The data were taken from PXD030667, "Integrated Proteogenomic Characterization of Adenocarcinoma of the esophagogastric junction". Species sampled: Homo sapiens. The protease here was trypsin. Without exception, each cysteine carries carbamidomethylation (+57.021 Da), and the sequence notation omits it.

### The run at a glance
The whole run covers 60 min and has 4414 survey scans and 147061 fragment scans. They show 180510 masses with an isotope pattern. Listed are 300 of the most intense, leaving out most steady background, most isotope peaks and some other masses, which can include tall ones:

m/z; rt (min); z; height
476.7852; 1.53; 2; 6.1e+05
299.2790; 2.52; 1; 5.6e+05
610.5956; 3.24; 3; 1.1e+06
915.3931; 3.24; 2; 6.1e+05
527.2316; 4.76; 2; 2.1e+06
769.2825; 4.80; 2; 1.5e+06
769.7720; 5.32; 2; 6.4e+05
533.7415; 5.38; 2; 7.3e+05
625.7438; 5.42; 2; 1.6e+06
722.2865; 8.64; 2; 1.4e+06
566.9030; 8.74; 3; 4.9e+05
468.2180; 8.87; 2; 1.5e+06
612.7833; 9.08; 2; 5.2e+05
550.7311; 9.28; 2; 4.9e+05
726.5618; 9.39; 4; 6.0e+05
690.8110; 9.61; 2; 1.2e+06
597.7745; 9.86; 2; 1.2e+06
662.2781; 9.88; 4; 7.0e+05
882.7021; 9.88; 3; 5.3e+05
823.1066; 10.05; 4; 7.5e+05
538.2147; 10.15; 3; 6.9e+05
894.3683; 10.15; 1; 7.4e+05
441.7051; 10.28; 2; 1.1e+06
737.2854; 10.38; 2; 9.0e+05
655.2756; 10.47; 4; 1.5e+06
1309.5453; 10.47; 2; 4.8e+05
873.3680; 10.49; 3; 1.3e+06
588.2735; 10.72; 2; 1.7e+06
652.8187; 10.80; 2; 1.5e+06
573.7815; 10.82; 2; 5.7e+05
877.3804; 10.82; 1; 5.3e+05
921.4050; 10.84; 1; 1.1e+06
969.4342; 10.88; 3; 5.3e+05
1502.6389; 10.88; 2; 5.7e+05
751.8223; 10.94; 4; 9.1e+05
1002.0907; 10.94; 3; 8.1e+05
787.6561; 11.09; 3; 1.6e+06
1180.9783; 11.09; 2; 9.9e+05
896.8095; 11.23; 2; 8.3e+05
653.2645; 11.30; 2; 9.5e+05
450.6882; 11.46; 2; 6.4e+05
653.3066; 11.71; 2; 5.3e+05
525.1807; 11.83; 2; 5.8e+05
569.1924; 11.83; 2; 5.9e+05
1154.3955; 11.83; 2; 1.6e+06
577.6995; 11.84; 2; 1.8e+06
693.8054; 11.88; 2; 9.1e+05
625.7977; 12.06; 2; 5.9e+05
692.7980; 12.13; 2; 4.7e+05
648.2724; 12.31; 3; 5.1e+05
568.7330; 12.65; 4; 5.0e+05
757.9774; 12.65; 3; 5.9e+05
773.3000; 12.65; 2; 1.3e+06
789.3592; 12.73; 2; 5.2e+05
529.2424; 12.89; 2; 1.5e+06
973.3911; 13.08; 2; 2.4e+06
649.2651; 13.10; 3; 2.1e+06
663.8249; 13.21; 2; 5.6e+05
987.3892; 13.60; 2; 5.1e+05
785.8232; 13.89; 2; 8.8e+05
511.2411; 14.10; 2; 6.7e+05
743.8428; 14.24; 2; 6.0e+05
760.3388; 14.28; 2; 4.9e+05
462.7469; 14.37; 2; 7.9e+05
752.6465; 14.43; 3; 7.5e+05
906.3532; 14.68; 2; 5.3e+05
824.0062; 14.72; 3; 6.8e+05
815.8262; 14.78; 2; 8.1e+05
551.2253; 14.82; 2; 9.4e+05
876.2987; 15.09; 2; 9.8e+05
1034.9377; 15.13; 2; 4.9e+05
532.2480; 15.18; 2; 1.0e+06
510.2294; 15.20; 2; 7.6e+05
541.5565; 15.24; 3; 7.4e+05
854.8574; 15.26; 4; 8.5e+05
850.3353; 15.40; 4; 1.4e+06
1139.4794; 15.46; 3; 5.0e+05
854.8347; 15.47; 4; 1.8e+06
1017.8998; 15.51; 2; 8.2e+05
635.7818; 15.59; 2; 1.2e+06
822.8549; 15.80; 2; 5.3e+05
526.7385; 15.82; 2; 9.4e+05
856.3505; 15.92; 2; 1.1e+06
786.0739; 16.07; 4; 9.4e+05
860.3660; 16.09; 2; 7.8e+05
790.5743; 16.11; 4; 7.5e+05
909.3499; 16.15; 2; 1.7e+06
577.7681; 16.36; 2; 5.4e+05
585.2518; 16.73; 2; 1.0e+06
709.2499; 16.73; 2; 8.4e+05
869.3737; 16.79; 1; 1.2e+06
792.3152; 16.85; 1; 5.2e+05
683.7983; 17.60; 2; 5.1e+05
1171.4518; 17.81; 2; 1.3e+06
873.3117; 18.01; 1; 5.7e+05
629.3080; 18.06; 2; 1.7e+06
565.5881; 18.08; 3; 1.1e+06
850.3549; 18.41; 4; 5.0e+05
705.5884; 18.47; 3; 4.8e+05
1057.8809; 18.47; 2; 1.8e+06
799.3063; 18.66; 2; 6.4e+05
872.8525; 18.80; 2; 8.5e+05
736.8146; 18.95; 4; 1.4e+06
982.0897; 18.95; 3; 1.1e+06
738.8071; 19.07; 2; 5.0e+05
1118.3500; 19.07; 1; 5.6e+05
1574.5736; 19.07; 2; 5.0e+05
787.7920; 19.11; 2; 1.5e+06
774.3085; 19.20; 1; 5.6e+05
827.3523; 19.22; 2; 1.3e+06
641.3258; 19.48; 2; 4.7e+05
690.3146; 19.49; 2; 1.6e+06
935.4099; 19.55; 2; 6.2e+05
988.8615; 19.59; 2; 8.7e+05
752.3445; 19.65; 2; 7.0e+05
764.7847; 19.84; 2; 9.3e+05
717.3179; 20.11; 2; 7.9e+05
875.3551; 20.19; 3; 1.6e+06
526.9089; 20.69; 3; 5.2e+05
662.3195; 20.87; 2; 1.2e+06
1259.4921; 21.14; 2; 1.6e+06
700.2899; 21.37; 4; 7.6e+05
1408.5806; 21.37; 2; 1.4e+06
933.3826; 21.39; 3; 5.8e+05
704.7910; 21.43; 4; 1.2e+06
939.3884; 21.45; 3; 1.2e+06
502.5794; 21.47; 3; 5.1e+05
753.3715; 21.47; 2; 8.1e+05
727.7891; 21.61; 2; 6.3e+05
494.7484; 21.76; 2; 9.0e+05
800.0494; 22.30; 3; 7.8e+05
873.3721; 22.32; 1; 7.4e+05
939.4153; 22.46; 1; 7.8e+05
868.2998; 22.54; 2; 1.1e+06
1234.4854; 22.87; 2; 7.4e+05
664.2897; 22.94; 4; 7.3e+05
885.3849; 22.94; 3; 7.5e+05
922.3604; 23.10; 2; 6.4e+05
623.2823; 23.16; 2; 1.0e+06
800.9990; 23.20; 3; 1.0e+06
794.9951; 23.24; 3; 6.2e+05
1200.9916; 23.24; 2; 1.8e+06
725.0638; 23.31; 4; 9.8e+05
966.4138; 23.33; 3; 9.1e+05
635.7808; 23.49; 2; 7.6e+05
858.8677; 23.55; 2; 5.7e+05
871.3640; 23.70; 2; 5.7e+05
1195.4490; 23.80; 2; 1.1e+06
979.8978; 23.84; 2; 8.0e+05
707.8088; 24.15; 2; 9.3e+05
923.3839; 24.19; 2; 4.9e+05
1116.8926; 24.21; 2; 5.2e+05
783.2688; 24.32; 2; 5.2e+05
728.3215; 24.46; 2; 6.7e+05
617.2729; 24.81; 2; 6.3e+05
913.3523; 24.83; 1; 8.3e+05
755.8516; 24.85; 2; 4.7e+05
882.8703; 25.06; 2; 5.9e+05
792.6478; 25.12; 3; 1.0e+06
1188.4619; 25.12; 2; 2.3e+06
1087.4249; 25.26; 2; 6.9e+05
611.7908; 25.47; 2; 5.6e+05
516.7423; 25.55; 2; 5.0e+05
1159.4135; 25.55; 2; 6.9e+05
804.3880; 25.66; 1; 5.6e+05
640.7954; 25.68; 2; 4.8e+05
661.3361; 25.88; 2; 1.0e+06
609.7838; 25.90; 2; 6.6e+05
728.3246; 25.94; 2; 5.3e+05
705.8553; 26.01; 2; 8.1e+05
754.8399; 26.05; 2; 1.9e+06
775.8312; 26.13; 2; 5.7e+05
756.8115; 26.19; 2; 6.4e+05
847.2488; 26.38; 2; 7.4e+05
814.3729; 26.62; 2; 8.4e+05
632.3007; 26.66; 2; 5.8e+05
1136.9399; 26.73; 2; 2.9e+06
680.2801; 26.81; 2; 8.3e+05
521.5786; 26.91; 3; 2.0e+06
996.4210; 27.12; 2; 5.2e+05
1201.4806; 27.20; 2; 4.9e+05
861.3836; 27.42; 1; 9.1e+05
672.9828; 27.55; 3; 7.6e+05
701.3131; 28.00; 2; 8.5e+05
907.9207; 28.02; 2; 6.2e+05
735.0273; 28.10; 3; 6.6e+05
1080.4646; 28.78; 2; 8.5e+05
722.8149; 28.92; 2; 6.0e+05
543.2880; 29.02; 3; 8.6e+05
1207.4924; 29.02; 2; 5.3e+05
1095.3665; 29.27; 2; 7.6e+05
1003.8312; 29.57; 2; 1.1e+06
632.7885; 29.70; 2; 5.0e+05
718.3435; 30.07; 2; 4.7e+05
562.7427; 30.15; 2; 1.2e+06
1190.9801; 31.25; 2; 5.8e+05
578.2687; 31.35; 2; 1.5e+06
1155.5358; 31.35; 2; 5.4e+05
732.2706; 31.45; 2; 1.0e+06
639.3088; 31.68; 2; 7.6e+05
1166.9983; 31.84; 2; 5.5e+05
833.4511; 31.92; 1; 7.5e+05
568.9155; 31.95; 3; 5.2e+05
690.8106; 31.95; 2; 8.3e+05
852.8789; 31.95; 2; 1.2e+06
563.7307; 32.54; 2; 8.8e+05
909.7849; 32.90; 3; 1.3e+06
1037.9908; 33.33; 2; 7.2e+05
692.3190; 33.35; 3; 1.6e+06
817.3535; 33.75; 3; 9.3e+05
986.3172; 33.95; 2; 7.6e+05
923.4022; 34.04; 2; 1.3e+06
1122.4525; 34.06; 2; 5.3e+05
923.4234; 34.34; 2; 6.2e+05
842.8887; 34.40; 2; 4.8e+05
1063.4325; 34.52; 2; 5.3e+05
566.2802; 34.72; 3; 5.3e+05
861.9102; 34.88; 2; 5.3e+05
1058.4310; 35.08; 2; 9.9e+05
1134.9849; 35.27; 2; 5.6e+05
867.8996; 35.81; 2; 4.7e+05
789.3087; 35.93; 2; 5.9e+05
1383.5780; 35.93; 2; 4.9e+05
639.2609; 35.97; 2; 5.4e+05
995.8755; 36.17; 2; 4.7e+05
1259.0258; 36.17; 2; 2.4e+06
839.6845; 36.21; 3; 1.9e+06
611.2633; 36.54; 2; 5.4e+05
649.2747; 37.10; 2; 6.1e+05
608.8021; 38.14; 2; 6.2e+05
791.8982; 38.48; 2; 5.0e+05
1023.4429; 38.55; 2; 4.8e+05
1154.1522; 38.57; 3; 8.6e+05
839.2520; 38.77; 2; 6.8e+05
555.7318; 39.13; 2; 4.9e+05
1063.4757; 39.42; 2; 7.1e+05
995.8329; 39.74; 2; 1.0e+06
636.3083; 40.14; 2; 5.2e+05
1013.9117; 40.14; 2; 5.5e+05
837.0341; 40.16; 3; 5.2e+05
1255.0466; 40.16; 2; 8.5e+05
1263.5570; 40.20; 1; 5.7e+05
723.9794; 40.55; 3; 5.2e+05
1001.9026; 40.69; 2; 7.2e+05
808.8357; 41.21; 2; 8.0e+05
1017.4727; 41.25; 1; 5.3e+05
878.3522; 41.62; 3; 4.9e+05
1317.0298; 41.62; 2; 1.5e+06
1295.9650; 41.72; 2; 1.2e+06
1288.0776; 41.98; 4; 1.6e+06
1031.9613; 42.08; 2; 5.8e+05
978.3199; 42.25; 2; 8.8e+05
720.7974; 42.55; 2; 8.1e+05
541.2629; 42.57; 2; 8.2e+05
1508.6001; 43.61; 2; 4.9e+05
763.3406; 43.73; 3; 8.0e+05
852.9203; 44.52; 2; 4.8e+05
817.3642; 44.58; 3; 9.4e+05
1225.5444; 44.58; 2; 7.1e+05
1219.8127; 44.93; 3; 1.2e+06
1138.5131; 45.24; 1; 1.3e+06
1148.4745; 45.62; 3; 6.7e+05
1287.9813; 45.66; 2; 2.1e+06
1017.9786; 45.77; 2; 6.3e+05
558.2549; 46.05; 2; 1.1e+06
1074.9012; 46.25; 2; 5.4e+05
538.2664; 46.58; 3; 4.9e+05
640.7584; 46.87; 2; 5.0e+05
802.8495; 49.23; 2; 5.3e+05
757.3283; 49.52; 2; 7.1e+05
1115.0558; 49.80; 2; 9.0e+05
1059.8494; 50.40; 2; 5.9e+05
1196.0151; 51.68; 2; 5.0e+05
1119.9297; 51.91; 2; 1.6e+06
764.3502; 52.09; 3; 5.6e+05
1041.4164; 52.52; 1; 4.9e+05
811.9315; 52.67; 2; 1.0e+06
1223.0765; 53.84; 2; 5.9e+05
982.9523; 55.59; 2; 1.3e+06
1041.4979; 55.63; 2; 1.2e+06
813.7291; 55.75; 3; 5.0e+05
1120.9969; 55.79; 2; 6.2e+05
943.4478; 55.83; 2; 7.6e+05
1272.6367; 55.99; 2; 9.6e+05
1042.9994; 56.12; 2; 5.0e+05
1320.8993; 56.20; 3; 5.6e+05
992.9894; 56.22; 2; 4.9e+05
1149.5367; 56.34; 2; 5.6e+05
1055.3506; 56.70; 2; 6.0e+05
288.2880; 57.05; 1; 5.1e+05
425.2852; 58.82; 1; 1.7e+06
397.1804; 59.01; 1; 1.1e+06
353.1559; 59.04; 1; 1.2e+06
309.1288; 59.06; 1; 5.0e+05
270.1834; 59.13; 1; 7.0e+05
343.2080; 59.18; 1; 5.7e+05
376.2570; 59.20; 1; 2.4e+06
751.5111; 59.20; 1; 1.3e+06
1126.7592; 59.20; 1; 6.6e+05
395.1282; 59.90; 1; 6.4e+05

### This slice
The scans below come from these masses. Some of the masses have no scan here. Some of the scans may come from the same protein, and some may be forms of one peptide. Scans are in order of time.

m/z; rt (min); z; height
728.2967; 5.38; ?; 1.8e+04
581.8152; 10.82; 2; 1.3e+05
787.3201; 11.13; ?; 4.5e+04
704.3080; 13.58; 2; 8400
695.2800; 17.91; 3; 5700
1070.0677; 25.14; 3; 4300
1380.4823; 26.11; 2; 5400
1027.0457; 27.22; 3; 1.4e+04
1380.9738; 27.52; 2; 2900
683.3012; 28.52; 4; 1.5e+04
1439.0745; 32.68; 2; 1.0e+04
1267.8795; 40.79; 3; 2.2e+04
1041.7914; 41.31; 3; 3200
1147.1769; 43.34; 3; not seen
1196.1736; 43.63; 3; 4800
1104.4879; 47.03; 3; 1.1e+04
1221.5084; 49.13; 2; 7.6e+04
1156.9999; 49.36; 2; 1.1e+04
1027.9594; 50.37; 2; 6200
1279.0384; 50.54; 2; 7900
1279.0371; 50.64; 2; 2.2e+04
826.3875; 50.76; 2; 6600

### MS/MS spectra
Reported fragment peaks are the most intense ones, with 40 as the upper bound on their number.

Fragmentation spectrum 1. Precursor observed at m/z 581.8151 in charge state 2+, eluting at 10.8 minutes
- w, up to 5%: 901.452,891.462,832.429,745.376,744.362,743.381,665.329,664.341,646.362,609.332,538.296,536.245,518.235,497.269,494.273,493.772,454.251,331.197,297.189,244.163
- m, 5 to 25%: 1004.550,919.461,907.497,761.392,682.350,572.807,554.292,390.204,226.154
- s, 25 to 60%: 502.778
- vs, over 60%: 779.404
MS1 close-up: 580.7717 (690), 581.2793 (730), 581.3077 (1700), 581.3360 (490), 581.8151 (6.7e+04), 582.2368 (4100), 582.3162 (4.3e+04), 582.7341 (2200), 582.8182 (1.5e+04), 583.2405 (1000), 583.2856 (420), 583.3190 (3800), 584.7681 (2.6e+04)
Possible peptides:
#1 KPASPGRT[+79.9663]LR (0.45)
#2 KPAS[+79.9663]PGRTLR (0.10)
#3 something unlisted (0.45)
The doubt is over which residue is modified.
From: Zinc finger protein 219 (ZNF219, Q9P2Y4), if the peptide is right
Fragment assignments for the leading candidate: {"y6": 779.404, "b2": 226.154, "y8-H2O": 919.461, "y6-H2O": 761.392, "y6++": 390.204, "precursor-H2O++": 572.807, "y5": 682.350, "b6": 538.296, "y5-H2O": 664.341, "b3": 297.189}

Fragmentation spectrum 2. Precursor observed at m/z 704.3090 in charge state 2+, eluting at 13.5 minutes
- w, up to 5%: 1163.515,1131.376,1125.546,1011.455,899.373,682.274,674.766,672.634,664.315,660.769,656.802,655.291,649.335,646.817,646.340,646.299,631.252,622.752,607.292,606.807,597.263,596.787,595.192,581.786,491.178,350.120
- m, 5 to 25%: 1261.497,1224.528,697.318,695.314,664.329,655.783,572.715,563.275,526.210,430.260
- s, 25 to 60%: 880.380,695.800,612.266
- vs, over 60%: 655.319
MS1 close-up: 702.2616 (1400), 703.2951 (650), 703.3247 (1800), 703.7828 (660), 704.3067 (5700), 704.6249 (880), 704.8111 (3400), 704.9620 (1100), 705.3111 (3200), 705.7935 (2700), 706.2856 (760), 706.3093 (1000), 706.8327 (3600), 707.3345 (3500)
Possible peptides:
#1 PSPDERES[+79.9663]PSVK (0.99)
From: Myocyte-specific enhancer factor 2C (MEF2C, Q06413)
Fragment assignments: {"precursor-H3PO4++": 655.319, "y10++": 612.266, "b8-H3PO4": 880.380, "precursor-NH3++": 695.800, "y4": 430.260, "y10-H3PO4++": 563.275, "y11++": 655.783, "precursor-H2O++": 695.314, "b5": 526.210, "b11": 1261.497, "b10-H2O++": 572.715, "b11-NH3++": 622.752, "y11-H3PO4++": 606.807, "y10-H3PO4": 1125.546, "y5": 597.263, "y8": 1011.455, "b6-H2O": 664.315, "b11++": 631.252, "b11-H3PO4": 1163.515}

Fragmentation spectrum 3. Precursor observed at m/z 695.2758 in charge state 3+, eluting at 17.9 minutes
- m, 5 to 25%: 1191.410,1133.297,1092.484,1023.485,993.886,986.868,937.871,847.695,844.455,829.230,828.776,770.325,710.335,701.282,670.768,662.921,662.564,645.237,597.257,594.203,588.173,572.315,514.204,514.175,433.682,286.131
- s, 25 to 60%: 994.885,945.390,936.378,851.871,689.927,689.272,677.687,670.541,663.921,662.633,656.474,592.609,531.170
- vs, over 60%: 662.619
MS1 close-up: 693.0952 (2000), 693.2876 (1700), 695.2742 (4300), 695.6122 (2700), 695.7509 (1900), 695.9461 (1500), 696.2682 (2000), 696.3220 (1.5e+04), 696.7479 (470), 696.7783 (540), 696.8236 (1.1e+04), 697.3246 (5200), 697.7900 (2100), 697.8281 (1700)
Possible peptides:
#1 PDADDSVGHS[+79.9663]PESEDKYR (0.60)
#2 something unlisted (0.40)
From: Myocyte-specific enhancer factor 2C (MEF2C, Q06413), if the peptide is right
Fragment assignments: {"precursor-H3PO4+++": 662.619, "y16++": 936.378, "y15-H3PO4++": 851.871, "precursor-H2O+++": 689.272, "y17++": 993.886, "b5": 514.175, "y5": 710.335, "y9-H3PO4": 1092.484, "y8": 1023.485}

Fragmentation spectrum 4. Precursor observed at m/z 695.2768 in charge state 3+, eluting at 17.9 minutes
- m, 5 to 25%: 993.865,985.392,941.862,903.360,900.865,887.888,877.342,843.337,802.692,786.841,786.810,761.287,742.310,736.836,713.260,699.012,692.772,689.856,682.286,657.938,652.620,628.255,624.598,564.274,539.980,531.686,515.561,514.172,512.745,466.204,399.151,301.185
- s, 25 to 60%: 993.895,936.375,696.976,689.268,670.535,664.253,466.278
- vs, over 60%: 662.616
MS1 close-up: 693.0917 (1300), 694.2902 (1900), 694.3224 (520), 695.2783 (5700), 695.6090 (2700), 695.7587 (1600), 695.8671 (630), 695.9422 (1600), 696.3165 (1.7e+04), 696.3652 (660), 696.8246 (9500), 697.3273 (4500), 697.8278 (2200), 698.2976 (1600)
Possible peptides:
#1 PDADDSVGHS[+79.9663]PESEDKYR (0.45)
#2 PDADDSVGHSPES[+79.9663]EDKYR (0.35)
#3 PDADDSVGHSPESEDKY[+79.9663]R (0.10)
The doubt is over which residue is modified.
From: Myocyte-specific enhancer factor 2C (MEF2C, Q06413)
Fragment assignments for the leading candidate: {"precursor-H3PO4+++": 662.616, "y16++": 936.375, "y3": 466.278, "precursor-H2O+++": 689.268, "y17++": 993.895, "b5": 514.172, "y4-NH3": 564.274, "y13-H3PO4++": 736.836, "y15++": 900.865, "y12++": 742.310, "y17-NH3++": 985.392, "b4": 399.151, "y11++": 692.772, "y14++": 843.337}

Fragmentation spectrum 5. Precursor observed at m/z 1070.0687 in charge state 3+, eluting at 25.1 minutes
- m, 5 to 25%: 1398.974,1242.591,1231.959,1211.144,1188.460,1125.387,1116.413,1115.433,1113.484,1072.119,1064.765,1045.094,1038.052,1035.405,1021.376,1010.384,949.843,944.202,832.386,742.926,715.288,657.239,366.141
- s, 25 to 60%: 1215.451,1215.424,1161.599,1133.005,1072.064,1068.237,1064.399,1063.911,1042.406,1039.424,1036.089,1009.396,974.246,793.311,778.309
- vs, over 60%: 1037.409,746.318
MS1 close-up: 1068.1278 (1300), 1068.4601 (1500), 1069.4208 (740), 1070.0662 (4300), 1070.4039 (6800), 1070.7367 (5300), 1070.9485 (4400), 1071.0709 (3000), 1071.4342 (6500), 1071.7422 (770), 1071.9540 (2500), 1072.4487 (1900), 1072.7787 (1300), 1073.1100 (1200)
Possible peptides: no confident match

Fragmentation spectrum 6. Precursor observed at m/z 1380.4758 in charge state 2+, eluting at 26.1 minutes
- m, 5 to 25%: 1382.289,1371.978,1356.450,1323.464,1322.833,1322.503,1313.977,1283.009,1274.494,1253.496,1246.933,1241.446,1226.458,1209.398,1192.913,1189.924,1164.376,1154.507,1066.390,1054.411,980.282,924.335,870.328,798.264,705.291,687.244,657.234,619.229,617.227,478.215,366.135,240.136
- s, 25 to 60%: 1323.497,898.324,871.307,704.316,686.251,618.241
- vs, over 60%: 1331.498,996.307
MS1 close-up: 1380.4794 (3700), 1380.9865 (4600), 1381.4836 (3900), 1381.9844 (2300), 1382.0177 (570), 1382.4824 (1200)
Possible peptides:
#1 GLNGCDS[+79.9663]PDPDADDSVGHS[+79.9663]PESEDK (0.70)
#2 GLNGCDSPDPDADDS[+79.9663]VGHS[+79.9663]PESEDK (0.15)
#3 something unlisted (0.15)
The doubt is over which residue is modified.
From: Myocyte-specific enhancer factor 2C (MEF2C, Q06413)
Fragment assignments for the leading candidate: {"precursor-H3PO4++": 1331.498, "b9": 996.307, "y6": 704.316, "b7-H3PO4": 686.251, "y7": 871.307, "b9-H3PO4": 898.324, "precursor-NH3++": 1371.978, "y4": 478.215, "b6": 617.227}

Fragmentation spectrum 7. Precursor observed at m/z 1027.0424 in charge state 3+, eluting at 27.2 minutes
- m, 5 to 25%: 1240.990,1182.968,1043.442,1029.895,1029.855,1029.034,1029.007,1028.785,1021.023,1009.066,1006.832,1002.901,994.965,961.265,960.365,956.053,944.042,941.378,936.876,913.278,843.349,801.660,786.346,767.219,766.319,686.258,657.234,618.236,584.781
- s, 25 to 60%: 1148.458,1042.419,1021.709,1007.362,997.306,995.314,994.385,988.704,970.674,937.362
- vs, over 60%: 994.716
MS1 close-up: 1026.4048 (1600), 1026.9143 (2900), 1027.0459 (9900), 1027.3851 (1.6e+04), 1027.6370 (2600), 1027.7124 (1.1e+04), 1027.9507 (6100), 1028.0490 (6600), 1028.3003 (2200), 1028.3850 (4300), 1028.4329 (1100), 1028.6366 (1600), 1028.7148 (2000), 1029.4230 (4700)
Possible peptides:
#1 GLNGCDS[+79.9663]PDPDADDSVGHS[+79.9663]PESEDKYR (0.35)
#2 GLNGCDS[+79.9663]PDPDADDSVGHSPES[+79.9663]EDKYR (0.10)
#3 GLNGCDS[+79.9663]PDPDADDSVGHSPESEDKY[+79.9663]R (0.05)
#4 GLNGCDS[+79.9663]PDPDADDS[+79.9663]VGHSPESEDKYR (0.05)
#5 something unlisted (0.45)
The doubt is over which residue is modified.
From: Myocyte-specific enhancer factor 2C (MEF2C, Q06413), if the peptide is right
Fragment assignments for the leading candidate: {"precursor-H3PO4+++ M+1": 994.716, "y18++": 1042.419, "precursor-H3PO4+++": 994.385, "y20++": 1148.458, "b7-H3PO4": 686.258, "y14++": 843.349, "b7-NH3": 767.219, "y21-H3PO4++": 1182.968}

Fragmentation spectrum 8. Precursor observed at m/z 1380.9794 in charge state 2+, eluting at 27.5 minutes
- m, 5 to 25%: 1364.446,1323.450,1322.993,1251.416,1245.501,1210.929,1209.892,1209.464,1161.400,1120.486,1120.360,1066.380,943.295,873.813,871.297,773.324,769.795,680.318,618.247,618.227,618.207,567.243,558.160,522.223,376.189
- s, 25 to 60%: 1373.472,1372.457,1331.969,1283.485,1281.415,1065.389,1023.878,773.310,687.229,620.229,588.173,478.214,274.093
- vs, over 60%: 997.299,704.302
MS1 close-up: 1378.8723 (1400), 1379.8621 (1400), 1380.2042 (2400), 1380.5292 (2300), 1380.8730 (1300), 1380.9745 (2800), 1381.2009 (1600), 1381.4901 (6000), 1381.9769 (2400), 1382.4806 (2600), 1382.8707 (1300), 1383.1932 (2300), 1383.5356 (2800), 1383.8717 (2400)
Possible peptides:
#1 GLN[+0.9840]GCDSPDPDADDS[+79.9663]VGHS[+79.9663]PESEDK (0.85)
#2 GLNGCDSPDPDADDS[+79.9663]VGHS[+79.9663]PESEDK via the M+1 peak (0.05)
The extra dalton could be deamidation or an isotope peak.
From: Myocyte-specific enhancer factor 2C (MEF2C, Q06413)
Fragment assignments for the leading candidate: {"y6": 704.302, "precursor-H3PO4++": 1331.969, "y4": 478.214, "precursor-NH3++": 1372.457, "b7-H2O": 687.229, "y9": 1065.389, "y21++": 1209.892, "y7": 871.297, "y7-H3PO4": 773.324, "b6": 618.227, "y16-H3PO4++": 873.813}

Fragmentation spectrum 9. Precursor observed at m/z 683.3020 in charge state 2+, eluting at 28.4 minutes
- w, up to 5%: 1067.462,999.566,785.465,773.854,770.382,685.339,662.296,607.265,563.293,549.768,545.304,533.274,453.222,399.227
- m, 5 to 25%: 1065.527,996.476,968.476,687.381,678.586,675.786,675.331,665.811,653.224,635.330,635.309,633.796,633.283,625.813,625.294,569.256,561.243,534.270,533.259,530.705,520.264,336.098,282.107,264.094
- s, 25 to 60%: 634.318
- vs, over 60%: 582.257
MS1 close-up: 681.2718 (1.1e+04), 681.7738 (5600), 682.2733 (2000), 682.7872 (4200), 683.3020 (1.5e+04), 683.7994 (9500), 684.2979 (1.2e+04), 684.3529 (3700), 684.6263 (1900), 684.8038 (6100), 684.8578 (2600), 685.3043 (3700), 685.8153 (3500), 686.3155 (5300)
Possible peptides:
#1 TTPDS[+79.9663]PAAQLER (0.75)
#2 something unlisted (0.25)
From: Zinc finger protein 316 (ZNF316, A6NFI3), if the peptide is right
Fragment assignments: {"y10++": 582.257, "precursor-H3PO4++": 634.318, "y9-H3PO4": 968.476, "y10-H3PO4": 1065.527, "y6": 687.381, "S[+79.9663]PA internal": 336.098, "y10-H3PO4++": 533.274, "y3-H2O": 399.227, "y4": 545.304}

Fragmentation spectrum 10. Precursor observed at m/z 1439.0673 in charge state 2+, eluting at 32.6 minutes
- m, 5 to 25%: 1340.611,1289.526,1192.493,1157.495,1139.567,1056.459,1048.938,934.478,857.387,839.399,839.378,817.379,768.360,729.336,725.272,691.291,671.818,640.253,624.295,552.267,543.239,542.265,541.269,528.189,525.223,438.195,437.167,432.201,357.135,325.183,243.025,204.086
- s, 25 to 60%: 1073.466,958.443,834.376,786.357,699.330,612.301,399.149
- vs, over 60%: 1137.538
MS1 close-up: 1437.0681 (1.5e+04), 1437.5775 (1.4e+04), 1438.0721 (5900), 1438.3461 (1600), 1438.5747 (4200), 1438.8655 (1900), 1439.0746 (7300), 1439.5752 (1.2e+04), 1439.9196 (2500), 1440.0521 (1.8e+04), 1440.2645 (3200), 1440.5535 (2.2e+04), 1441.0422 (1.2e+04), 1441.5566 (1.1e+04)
Possible peptides:
#1 SPVQEASSATDTDTNS[+79.9663]QEDPADTASVSS (0.65)
#2 SPVQEASSATDTDT[+79.9663]NSQEDPADTASVSS (0.20)
#3 something unlisted (0.15)
The doubt is over which residue is modified.
From: Protein FAM91A1 (FAM91A1, Q658Y4)
Fragment assignments for the leading candidate: {"b11": 1073.466, "y9": 834.376, "b10": 958.443, "b8": 786.357, "b6": 612.301, "DPAD internal": 399.149, "b7": 699.330, "b9": 857.387, "b9-H2O": 839.399, "b5": 541.269, "PVQ internal": 325.183, "b8-H2O": 768.360, "b11-NH3": 1056.459, "PADTAS internal": 543.239, "y5-H2O": 432.201, "b13": 1289.526, "b12-NH3": 1157.495}

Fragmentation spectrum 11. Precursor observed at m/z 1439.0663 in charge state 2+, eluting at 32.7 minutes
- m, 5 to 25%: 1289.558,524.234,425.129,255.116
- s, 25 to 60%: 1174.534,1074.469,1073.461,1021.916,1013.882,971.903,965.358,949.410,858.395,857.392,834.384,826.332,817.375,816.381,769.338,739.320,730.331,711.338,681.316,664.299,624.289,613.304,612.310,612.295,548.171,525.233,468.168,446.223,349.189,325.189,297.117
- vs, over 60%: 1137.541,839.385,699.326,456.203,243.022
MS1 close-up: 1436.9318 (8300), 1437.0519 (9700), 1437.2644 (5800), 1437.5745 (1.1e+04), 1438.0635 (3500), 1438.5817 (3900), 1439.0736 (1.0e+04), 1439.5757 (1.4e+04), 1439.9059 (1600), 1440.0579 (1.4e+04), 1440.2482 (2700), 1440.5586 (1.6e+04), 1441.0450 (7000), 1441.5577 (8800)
Possible peptides:
#1 SPVQEASSATDTDTNS[+79.9663]QEDPADTASVSS (0.65)
#2 SPVQEASSATDTDT[+79.9663]NSQEDPADTASVSS (0.20)
The doubt is over which residue is modified.
From: Protein FAM91A1 (FAM91A1, Q658Y4)
Fragment assignments for the leading candidate: {"b7": 699.326, "b9-H2O": 839.385, "y9": 834.384, "b11": 1073.461, "b7-H2O": 681.316, "b8-NH3": 769.338, "b12": 1174.534, "b6": 612.295, "b9": 857.392, "y10": 949.410, "y9-H2O": 816.381, "b13": 1289.558, "b5-NH3": 524.234}

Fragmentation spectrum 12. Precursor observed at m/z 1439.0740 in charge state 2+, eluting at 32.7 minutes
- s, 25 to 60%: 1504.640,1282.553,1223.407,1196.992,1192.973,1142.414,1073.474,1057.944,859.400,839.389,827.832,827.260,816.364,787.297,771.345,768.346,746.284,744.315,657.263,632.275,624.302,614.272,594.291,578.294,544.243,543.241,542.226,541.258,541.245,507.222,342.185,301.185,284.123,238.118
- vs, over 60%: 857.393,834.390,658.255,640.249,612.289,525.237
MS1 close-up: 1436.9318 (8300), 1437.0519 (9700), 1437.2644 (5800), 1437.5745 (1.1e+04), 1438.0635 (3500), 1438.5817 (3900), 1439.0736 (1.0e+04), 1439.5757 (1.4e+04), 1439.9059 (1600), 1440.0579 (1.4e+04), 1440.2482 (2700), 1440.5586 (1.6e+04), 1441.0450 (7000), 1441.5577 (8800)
Possible peptides:
#1 SPVQEASSATDTDTNSQEDPADTAS[+79.9663]VSS (0.25)
#2 SPVQEASSATDTDTNS[+79.9663]QEDPADTASVSS (0.10)
#3 SPVQEASSATDTDTNSQEDPADT[+79.9663]ASVSS (0.10)
#4 something unlisted (0.55)
The doubt is over which residue is modified.
From: Protein FAM91A1 (FAM91A1, Q658Y4), if the peptide is right
Fragment assignments for the leading candidate: {"b6": 612.289, "b9": 857.393, "b9-H2O": 839.389, "b6-H2O": 594.291, "y9-H3PO4": 816.364, "DPA internal": 284.123, "b5": 541.258, "b8-H2O": 768.346, "b11": 1073.474, "b15": 1504.640}

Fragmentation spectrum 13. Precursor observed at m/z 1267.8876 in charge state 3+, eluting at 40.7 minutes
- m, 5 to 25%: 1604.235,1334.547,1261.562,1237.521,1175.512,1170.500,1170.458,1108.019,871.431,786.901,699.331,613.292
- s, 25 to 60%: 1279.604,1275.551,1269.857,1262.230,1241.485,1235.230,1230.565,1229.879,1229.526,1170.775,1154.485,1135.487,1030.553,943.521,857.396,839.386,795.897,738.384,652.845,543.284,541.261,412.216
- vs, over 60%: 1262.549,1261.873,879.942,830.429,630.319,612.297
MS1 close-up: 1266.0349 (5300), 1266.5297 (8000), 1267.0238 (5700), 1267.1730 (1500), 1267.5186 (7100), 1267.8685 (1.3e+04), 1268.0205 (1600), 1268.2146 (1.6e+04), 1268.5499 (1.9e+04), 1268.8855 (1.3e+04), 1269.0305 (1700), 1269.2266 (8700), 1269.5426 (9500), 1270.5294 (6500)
Possible peptides:
#1 SPVQEASSATDTDTNS[+79.9663]QEDPADTASVSSLSLSTGHTK (0.40)
#2 SPVQEASSATDT[+79.9663]DTNSQEDPADTASVSSLSLSTGHTK (0.20)
#3 SPVQEASSATDTDT[+79.9663]NSQEDPADTASVSSLSLSTGHTK (0.20)
#4 SPVQEASSAT[+79.9663]DTDTNSQEDPADTASVSSLSLSTGHTK (0.05)
#5 something unlisted (0.15)
The doubt is over which residue is modified.
From: Protein FAM91A1 (FAM91A1, Q658Y4)
Fragment assignments for the leading candidate: {"y18++": 879.942, "b6": 612.297, "precursor-H2O+++": 1261.873, "y8": 830.429, "y6": 630.319, "b5": 541.261, "precursor-H3PO4+++": 1235.230, "y15++": 738.384, "y5": 543.284, "y10": 1030.553, "b9": 857.396, "b9-H2O": 839.386, "b4": 412.216, "y9": 943.521, "y16++": 795.897, "y18-NH3++": 871.431, "y6-NH3": 613.292, "b7": 699.331, "y16-H2O++": 786.901}

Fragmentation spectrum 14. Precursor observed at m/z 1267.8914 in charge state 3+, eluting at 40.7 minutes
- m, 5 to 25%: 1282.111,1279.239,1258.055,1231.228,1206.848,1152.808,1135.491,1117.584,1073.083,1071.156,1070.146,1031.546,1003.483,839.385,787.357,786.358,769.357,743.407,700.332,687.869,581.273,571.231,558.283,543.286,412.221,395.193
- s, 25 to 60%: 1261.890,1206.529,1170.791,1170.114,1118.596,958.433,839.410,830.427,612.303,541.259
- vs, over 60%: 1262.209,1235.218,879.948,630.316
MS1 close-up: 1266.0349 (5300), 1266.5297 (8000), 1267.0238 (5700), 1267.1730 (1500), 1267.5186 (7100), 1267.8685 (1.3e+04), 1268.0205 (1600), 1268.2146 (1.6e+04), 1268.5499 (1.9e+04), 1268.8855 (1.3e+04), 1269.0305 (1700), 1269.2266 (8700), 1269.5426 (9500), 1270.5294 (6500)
Possible peptides:
#1 SPVQEASSATDTDTNS[+79.9663]QEDPADTASVSSLSLSTGHTK (0.35)
#2 SPVQEASS[+79.9663]ATDTDTNSQEDPADTASVSSLSLSTGHTK (0.15)
#3 SPVQEASSATDT[+79.9663]DTNSQEDPADTASVSSLSLSTGHTK (0.10)
#4 SPVQEASSATDTDT[+79.9663]NSQEDPADTASVSSLSLSTGHTK (0.10)
#5 something unlisted (0.30)
The doubt is over which residue is modified.
From: Protein FAM91A1 (FAM91A1, Q658Y4), if the peptide is right
Fragment assignments for the leading candidate: {"y18++": 879.948, "precursor-NH3+++": 1262.209, "precursor-H3PO4+++": 1235.218, "y6": 630.316, "y23++": 1206.529, "precursor-H2O+++": 1261.890, "b5": 541.259, "y8": 830.427, "b6": 612.303, "b10": 958.433, "y5": 543.286, "b4": 412.221, "y7": 743.407, "b9-H2O": 839.385, "y11": 1117.584, "b8": 786.358, "y14++": 687.869, "b4-NH3": 395.193}

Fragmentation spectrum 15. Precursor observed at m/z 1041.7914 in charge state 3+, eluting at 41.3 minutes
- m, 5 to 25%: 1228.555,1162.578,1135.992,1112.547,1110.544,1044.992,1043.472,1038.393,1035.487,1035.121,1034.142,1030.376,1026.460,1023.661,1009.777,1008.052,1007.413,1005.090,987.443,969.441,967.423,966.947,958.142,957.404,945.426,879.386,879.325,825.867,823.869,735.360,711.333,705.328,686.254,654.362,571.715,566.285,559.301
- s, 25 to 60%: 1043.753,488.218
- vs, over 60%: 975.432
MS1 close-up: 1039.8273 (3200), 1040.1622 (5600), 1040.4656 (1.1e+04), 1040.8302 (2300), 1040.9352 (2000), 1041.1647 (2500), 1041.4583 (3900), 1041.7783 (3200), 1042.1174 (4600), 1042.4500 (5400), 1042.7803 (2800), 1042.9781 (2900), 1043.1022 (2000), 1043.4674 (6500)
Possible peptides:
#1 LTCMQSCSAPVNAGPSSLASEPPGS[+79.9663]PSTPR (0.40)
#2 LTCMQSCSAPVNAGPSSLASEPPGSPST[+79.9663]PR (0.10)
#3 LTCMQSCSAPVNAGPSSLASEPPGSPS[+79.9663]TPR (0.10)
#4 something unlisted (0.40)
The doubt is over which residue is modified.
From: Tonsoku-like protein (TONSL, Q96HA7), if the peptide is right
Fragment assignments for the leading candidate: {"y9": 975.432, "y9++": 488.218, "y16++": 823.869, "y9-H2O": 957.404, "y18-NH3++": 879.386}

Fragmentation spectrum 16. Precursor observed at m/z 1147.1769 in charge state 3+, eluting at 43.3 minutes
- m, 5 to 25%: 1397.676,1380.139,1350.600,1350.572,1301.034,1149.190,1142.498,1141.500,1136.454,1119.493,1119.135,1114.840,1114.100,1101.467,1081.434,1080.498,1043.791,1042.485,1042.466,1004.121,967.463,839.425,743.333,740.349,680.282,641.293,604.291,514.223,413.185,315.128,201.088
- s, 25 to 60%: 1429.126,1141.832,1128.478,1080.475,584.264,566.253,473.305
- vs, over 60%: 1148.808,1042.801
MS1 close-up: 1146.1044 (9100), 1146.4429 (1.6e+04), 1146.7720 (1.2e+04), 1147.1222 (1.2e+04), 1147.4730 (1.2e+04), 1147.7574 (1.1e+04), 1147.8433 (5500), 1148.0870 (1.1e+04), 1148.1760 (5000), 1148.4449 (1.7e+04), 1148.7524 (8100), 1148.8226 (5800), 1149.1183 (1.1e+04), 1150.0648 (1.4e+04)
Possible peptides:
#1 AENPTAGVVQEEEEDNLEYDS[+79.9663]DGNPIAPTKK (0.60)
#2 AENPTAGVVQEEEEDNLEY[+79.9663]DSDGNPIAPTKK (0.30)
#3 something unlisted (0.10)
The doubt is over which residue is modified.
From: ATP-dependent RNA helicase DDX42 (DDX42, Q86XP3)
Fragment assignments for the leading candidate: {"precursor-NH3+++ M+1": 1141.832, "y29+++": 1080.475, "b6": 584.264, "y4": 473.305, "b6-H2O": 566.253, "b3": 315.128, "b7": 641.293, "b8": 740.349, "y13++": 743.333, "b9": 839.425, "precursor-NH3+++": 1141.500, "y28+++": 1042.466, "y22++": 1301.034, "y11++": 604.291, "y23++": 1350.572, "b2": 201.088}

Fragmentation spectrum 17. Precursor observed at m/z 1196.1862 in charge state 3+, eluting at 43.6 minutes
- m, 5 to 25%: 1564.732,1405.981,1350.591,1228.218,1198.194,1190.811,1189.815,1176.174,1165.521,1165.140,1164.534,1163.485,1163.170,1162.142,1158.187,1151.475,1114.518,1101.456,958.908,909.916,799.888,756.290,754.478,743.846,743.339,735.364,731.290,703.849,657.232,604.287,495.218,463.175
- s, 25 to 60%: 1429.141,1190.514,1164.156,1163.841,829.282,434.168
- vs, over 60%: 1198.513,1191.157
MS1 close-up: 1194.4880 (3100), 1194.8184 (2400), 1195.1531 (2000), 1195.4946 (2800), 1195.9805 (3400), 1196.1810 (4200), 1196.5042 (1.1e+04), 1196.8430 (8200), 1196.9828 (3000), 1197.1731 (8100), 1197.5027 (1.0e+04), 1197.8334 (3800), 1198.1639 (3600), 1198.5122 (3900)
Possible peptides:
#1 M[+15.9949]AENPTAGVVQEEEEDNLEYDS[+79.9663]DGNPIAPTKK (0.50)
#2 something unlisted (0.50)
From: ATP-dependent RNA helicase DDX42 (DDX42, Q86XP3), if the peptide is right
Fragment assignments: {"precursor-NH3+++": 1190.514, "y11++": 604.287, "y13++ M+1": 743.846, "b11": 1114.518, "y20-H2O++": 1163.485, "y7": 754.478, "b7": 731.290, "y13++": 743.339, "y23++": 1350.591, "b5-CH4SO": 495.218}

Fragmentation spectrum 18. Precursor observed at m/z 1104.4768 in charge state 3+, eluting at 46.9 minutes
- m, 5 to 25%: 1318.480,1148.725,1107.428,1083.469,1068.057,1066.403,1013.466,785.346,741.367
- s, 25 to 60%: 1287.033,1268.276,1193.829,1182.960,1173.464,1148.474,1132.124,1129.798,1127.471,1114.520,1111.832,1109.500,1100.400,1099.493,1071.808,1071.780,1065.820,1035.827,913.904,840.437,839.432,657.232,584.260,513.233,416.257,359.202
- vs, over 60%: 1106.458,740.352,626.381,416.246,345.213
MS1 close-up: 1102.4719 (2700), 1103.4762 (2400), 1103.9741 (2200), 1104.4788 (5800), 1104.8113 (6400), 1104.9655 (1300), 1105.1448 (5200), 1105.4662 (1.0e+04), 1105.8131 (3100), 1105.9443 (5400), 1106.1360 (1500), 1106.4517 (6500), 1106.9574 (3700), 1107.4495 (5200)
Possible peptides:
#1 AENPTAGVVQEEEEDNLEY[+79.9663]DSDGNPIAPTK (0.50)
#2 AENPTAGVVQEEEEDNLEYDS[+79.9663]DGNPIAPTK (0.35)
The doubt is over which residue is modified.
From: ATP-dependent RNA helicase DDX42 (DDX42, Q86XP3)
Fragment assignments for the leading candidate: {"b8": 740.352, "y3": 345.213, "y6": 626.381, "y4": 416.246, "b6": 584.260, "precursor-H3PO4+++": 1071.808, "b5": 513.233, "b9": 839.432, "y11": 1114.520}

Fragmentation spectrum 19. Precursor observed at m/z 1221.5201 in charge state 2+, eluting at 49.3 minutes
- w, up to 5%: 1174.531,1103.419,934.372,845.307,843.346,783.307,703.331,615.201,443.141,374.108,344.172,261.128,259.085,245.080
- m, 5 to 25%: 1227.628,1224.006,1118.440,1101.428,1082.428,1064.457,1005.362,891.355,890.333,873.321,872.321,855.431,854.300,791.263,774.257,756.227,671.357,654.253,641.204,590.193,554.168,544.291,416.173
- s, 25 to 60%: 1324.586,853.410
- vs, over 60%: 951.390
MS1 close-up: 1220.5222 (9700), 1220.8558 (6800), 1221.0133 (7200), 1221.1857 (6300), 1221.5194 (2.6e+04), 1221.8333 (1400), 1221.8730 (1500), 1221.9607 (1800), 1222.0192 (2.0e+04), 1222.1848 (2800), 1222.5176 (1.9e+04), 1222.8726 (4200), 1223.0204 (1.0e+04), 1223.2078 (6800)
Possible peptides:
#1 EEEDSSNVDLPYIPAENS[+79.9663]PTR (0.70)
#2 EEEDSSNVDLPYIPAENSPT[+79.9663]R (0.20)
The doubt is over which residue is modified.
From: ATP-dependent RNA helicase DDX42 (DDX42, Q86XP3)
Fragment assignments for the leading candidate: {"y8": 951.390, "y11": 1324.586, "y8-H3PO4": 853.410, "b9": 1005.362, "b10": 1118.440, "b8-NH3": 873.321, "b8-H2O": 872.321, "b10-NH3": 1101.428, "b5": 590.193, "b7": 791.263, "b8": 890.333, "y9": 1064.457, "SNVD internal": 416.173, "y5": 654.253, "y6": 783.307, "y8-NH3": 934.372}

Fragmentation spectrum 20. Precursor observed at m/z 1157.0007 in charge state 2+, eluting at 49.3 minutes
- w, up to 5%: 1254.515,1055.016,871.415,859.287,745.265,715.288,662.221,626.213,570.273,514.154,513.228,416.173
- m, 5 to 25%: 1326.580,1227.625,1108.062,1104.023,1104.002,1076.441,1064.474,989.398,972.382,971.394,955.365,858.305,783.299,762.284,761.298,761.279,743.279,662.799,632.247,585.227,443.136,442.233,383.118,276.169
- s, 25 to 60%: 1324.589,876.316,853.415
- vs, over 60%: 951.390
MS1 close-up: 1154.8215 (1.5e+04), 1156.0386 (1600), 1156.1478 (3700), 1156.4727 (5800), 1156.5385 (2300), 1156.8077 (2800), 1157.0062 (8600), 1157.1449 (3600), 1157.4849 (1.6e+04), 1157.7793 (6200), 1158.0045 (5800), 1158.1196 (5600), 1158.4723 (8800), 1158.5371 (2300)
Possible peptides:
#1 EEDSSNVDLPYIPAENS[+79.9663]PTR (0.80)
#2 EEDSSNVDLPYIPAENSPT[+79.9663]R (0.05)
The doubt is over which residue is modified.
From: ATP-dependent RNA helicase DDX42 (DDX42, Q86XP3)
Fragment assignments for the leading candidate: {"y8": 951.390, "y8-H3PO4": 853.415, "y11": 1324.589, "b8": 876.316, "b9": 989.398, "b7-H2O": 743.279, "y9": 1064.474, "b8-H2O": 858.305, "b7": 761.298, "b9-NH3": 972.382, "b9-H2O": 971.394, "b4-H2O": 443.136, "y6": 783.299, "y11++": 662.799, "y2": 276.169, "y4-H3PO4": 442.233, "b6": 662.221, "SNVD internal": 416.173, "b8-NH3": 859.287}

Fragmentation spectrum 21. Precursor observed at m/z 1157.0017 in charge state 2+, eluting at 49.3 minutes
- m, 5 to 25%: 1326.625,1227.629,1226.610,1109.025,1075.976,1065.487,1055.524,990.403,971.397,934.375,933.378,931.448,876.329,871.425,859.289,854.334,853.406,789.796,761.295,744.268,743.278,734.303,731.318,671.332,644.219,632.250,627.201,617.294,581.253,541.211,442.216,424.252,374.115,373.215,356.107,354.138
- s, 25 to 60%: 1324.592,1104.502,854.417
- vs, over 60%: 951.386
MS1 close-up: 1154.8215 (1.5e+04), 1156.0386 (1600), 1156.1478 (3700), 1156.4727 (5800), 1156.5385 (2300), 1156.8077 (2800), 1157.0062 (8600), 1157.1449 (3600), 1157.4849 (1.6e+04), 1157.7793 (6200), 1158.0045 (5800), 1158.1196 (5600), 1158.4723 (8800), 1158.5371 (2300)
Possible peptides:
#1 EEDSSNVDLPYIPAENS[+79.9663]PTR (0.90)
From: ATP-dependent RNA helicase DDX42 (DDX42, Q86XP3)
Fragment assignments: {"y8": 951.386, "y11": 1324.592, "y8-H3PO4": 853.406, "b7": 761.295, "y11-H3PO4": 1226.610, "y3": 373.215, "b7-H2O": 743.278, "b9-H2O": 971.397, "b8": 876.329, "b6-H2O": 644.219, "y8-NH3": 934.375, "b8-NH3": 859.289, "b3-H2O": 356.107, "b7-NH3": 744.268, "PYIPAE internal": 671.332, "b3": 374.115, "y8-H2O": 933.378, "y7": 854.334}

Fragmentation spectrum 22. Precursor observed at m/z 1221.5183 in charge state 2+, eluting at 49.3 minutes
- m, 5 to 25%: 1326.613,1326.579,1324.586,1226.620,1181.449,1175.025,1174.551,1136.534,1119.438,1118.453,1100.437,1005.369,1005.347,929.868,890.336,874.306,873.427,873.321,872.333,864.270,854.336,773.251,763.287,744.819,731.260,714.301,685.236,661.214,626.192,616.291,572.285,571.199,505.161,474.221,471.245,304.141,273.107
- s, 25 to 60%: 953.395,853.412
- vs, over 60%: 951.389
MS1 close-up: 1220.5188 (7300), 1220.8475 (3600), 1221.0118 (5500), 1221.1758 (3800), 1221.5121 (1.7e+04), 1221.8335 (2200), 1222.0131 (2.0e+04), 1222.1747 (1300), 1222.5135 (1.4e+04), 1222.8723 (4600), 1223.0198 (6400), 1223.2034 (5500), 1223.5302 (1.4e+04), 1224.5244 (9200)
Compared with scan 21, the neutral mass is about 129.03 Da heavier. Shared peaks include that scan's y7, y8 and y11. Moved by the same mass: that scan's b7 to 890.336 (b8 here), b8 to 1005.369 (b9 here).
Possible peptides:
#1 EEEDSSNVDLPYIPAENS[+79.9663]PTR (0.75)
#2 EEEDSSNVDLPYIPAENSPT[+79.9663]R (0.15)
The doubt is over which residue is modified.
From: ATP-dependent RNA helicase DDX42 (DDX42, Q86XP3)
Fragment assignments for the leading candidate: {"y8": 951.389, "y8-H3PO4": 853.412, "b10": 1118.453, "y11": 1324.586, "y11-H3PO4": 1226.620, "y7": 854.336, "b8": 890.336, "b7-H2O": 773.251, "b8-NH3": 873.321, "b10-H2O": 1100.437, "b8-H2O": 872.333, "b9": 1005.369}

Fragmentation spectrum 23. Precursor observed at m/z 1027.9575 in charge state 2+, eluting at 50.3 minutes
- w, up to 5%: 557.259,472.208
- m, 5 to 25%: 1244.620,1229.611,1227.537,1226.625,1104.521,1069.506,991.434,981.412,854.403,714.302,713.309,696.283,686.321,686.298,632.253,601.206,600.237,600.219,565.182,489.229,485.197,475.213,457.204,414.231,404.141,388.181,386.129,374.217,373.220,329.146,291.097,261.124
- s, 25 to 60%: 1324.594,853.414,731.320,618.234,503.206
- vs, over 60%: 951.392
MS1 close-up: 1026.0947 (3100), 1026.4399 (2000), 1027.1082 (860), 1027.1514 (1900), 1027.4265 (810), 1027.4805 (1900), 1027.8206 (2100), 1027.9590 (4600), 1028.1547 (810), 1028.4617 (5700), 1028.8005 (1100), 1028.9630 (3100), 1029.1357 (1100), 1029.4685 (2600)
Against scan 21, the neutral mass is about 258.09 Da lighter. Shared peaks include that scan's y3, y8 and y11. Shifted by that mass: that scan's b7 to 503.206 (b5 here), b8 to 618.234 (b6 here).
Possible peptides:
#1 DSSNVDLPYIPAENS[+79.9663]PTR (0.90)
From: ATP-dependent RNA helicase DDX42 (DDX42, Q86XP3)
Fragment assignments: {"y8": 951.392, "y11": 1324.594, "b7": 731.320, "b6": 618.234, "b5": 503.206, "y8-H3PO4": 853.414, "y11-H3PO4": 1226.625, "b7-H2O": 713.309, "b6-NH3": 601.206, "b5-H2O": 485.197, "b4": 404.141, "b7-NH3": 714.302, "y3": 373.220, "b4-H2O": 386.129, "b9": 991.434, "a5": 475.213, "SSNV internal": 388.181, "b6-H2O": 600.219, "b10": 1104.521, "NVD internal": 329.146, "PY internal": 261.124, "y10": 1227.537}

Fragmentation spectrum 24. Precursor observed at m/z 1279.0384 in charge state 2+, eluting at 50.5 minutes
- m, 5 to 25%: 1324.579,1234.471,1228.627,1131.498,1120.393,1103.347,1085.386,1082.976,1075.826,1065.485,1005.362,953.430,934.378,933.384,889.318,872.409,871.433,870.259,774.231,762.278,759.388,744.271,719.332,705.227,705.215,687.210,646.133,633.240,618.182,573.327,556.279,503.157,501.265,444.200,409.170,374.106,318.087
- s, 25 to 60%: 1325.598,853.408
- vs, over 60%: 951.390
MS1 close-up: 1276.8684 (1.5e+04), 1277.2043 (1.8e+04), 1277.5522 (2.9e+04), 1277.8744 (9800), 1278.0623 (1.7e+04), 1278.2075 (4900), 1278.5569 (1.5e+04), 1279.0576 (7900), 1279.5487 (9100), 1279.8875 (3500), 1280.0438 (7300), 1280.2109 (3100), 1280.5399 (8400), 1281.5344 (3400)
Relative to scan 21, this peptide measures about 244.07 Da heavier. Shared peaks include that scan's y8 and y11. Shifted by that mass: that scan's b3 to 618.182 (b5 here), b7 to 1005.362 (b9 here), b8 to 1120.393 (b10 here).
Possible peptides:
#1 DEEEDSSNVDLPYIPAENS[+79.9663]PTR (0.75)
#2 DEEEDSSNVDLPYIPAENSPT[+79.9663]R (0.15)
The doubt is over which residue is modified.
From: ATP-dependent RNA helicase DDX42 (DDX42, Q86XP3)
Fragment assignments for the leading candidate: {"y8": 951.390, "y8-H3PO4": 853.408, "y11": 1324.579, "b9": 1005.362, "b7-H2O": 774.231, "b4": 503.157, "b5": 618.182, "b6-H2O": 687.210, "y5-H3PO4": 556.279, "b10": 1120.393, "y8-NH3": 934.378, "y8-H2O": 933.384, "b10-NH3": 1103.347, "b6": 705.227, "y12++": 719.332}

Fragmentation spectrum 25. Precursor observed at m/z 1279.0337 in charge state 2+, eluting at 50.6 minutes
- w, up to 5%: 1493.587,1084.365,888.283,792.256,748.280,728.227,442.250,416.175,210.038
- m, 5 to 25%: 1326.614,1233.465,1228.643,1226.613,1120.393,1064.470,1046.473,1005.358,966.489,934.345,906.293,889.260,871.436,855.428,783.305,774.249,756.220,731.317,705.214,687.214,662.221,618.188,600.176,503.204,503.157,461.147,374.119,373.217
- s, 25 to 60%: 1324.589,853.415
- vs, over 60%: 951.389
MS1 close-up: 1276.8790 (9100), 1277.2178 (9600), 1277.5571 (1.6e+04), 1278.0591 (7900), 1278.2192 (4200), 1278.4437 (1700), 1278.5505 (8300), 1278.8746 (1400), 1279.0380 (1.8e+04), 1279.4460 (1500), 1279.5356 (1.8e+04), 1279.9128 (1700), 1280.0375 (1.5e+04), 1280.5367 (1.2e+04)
Relative to scan 21, this peptide measures about 244.06 Da heavier. Recurring here: that scan's y3, y8 and y11. Moved by the same mass: scan 21's b3 to 618.188 (b5 here), b7 to 1005.358 (b9 here), b8 to 1120.393 (b10 here).
Possible peptides:
#1 DEEEDSSNVDLPYIPAENS[+79.9663]PTR (0.98)
From: ATP-dependent RNA helicase DDX42 (DDX42, Q86XP3)
Fragment assignments: {"y8": 951.389, "y11": 1324.589, "y8-H3PO4": 853.415, "b9": 1005.358, "y9": 1064.470, "b6": 705.214, "b5": 618.188, "b8": 906.293, "b11": 1233.465, "y3": 373.217, "b10": 1120.393, "b8-NH3": 889.260, "b7-H2O": 774.249, "b5-H2O": 600.176, "y6": 783.305, "b6-H2O": 687.214, "y11-H3PO4": 1226.613, "b3": 374.119, "b4": 503.157, "y9-H3PO4": 966.489, "EEDS internal": 461.147, "y9-H2O": 1046.473, "b7": 792.256, "b8-H2O": 888.283, "SNVD internal": 416.175, "b13": 1493.587}

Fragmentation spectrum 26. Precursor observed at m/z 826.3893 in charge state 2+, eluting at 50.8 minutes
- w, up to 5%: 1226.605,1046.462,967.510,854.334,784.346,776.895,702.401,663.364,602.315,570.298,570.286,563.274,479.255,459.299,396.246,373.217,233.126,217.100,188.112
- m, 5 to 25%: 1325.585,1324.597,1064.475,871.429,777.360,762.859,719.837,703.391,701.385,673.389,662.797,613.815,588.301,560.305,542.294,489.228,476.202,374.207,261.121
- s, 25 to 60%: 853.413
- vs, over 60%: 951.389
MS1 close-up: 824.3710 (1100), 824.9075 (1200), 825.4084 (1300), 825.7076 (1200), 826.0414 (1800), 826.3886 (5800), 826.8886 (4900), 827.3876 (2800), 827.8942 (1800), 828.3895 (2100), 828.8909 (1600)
Against scan 23, this peptide measures about 403.14 Da lighter. Shared peaks include that scan's y3, y8 and y11. Moved by the same mass: that scan's b9 to 588.301 (b5 here), b10 to 701.385 (b6 here).
Possible peptides:
#1 VDLPYIPAENS[+79.9663]PTR (0.90)
From: ATP-dependent RNA helicase DDX42 (DDX42, Q86XP3)
Fragment assignments: {"y8": 951.389, "y8-H3PO4": 853.413, "LPY internal": 374.207, "b5": 588.301, "y11++": 662.797, "PY internal": 261.121, "y8++": 476.202, "b6": 701.385, "a6": 673.389, "y9": 1064.475, "PYIPA internal": 542.294, "y11": 1324.597, "a5": 560.305, "y11-H3PO4++": 613.815, "y11-H3PO4": 1226.605, "y3": 373.217, "PY-CO internal": 233.126, "y9-H2O": 1046.462, "y7": 854.334}

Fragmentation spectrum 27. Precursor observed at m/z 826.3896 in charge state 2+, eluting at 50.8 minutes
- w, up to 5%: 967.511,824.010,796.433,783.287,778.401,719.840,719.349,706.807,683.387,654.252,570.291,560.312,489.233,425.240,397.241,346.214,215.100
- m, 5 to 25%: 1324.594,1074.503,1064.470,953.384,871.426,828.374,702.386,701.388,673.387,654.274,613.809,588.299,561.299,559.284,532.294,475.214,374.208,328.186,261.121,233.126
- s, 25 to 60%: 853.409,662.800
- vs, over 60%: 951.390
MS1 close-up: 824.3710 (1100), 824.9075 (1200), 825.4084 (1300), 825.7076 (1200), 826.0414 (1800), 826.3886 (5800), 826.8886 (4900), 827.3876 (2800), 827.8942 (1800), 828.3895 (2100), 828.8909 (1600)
Same precursor as scan 26 and at about the same time. Shared peaks include scan 26's b5, b6, y8, y9, y11 and y11++.
Possible peptides:
#1 VDLPYIPAENS[+79.9663]PTR (0.70)
#2 VDLPYIPAENSPT[+79.9663]R (0.15)
#3 something unlisted (0.15)
The doubt is over which residue is modified.
From: ATP-dependent RNA helicase DDX42 (DDX42, Q86XP3)
Fragment assignments for the leading candidate: {"y8": 951.390, "y11++": 662.800, "y8-H3PO4": 853.409, "b5": 588.299, "a6": 673.387, "b6": 701.388, "LPY internal": 374.208, "PY internal": 261.121, "y11": 1324.594, "y11-H3PO4++": 613.809, "PY-CO internal": 233.126, "y9": 1064.470, "b3": 328.186, "y12++": 719.349, "b4": 425.240, "b2": 215.100, "a4": 397.241, "y5": 654.252, "b5-H2O": 570.291, "DLPY internal": 489.233, "b6-H2O": 683.387}

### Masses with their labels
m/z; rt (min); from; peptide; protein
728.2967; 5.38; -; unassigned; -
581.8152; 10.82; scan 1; KPASPGRT[+79.9663]LR (only a guess); ZNF219, if the peptide is right
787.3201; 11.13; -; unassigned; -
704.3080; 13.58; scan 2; PSPDERES[+79.9663]PSVK; MEF2C
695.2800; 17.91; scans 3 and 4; PDADDSVGHS[+79.9663]PESEDKYR (uncertain); MEF2C, if the peptide is right
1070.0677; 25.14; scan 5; unassigned; -
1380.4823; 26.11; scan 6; GLNGCDS[+79.9663]PDPDADDSVGHS[+79.9663]PESEDK (site uncertain); MEF2C
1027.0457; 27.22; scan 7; GLNGCDS[+79.9663]PDPDADDSVGHS[+79.9663]PESEDKYR (only a guess); MEF2C, if the peptide is right
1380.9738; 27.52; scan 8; GLN[+0.9840]GCDSPDPDADDS[+79.9663]VGHS[+79.9663]PESEDK; MEF2C
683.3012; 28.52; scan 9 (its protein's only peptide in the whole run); TTPDS[+79.9663]PAAQLER (uncertain); ZNF316, if the peptide is right (rests on one peptide)
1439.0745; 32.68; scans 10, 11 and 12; SPVQEASSATDTDTNS[+79.9663]QEDPADTASVSS (site uncertain); FAM91A1
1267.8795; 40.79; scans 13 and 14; SPVQEASSATDTDTNS[+79.9663]QEDPADTASVSSLSLSTGHTK (site uncertain); FAM91A1
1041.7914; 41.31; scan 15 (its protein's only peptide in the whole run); LTCMQSCSAPVNAGPSSLASEPPGS[+79.9663]PSTPR (only a guess); TONSL, if the peptide is right (rests on one peptide)
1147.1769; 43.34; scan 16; AENPTAGVVQEEEEDNLEYDS[+79.9663]DGNPIAPTKK (site uncertain); DDX42
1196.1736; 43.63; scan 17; M[+15.9949]AENPTAGVVQEEEEDNLEYDS[+79.9663]DGNPIAPTKK (uncertain); DDX42, if the peptide is right
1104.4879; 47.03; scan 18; AENPTAGVVQEEEEDNLEY[+79.9663]DSDGNPIAPTK (site uncertain); DDX42
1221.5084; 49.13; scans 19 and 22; EEEDSSNVDLPYIPAENS[+79.9663]PTR (site uncertain); DDX42
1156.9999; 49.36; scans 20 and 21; EEDSSNVDLPYIPAENS[+79.9663]PTR; DDX42
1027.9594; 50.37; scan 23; DSSNVDLPYIPAENS[+79.9663]PTR; DDX42
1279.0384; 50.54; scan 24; DEEEDSSNVDLPYIPAENS[+79.9663]PTR (site uncertain); DDX42
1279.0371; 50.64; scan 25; DEEEDSSNVDLPYIPAENS[+79.9663]PTR; DDX42
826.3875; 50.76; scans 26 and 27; VDLPYIPAENS[+79.9663]PTR; DDX42

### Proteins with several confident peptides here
- Scans 2, 4, 6 and 8: 3 peptides of Myocyte-specific enhancer factor 2C (MEF2C, Q06413). These scans cover residues 92-118 and 452-463 of its 473 residues. Scans 3 and 7 may belong here too.
- Scans 10, 11 and 13: 2 peptides of Protein FAM91A1 (FAM91A1, Q658Y4). These scans cover residues 340-376 of its 838 residues. Scans 12 and 14 may belong here too.
- Scans 16, 18, 19, 20, 21, 22, 23, 24, 25, 26 and 27: 7 peptides of ATP-dependent RNA helicase DDX42 (DDX42, Q86XP3). These scans cover residues 78-99 and 165-195 of its 938 residues. Scan 17 may belong here too.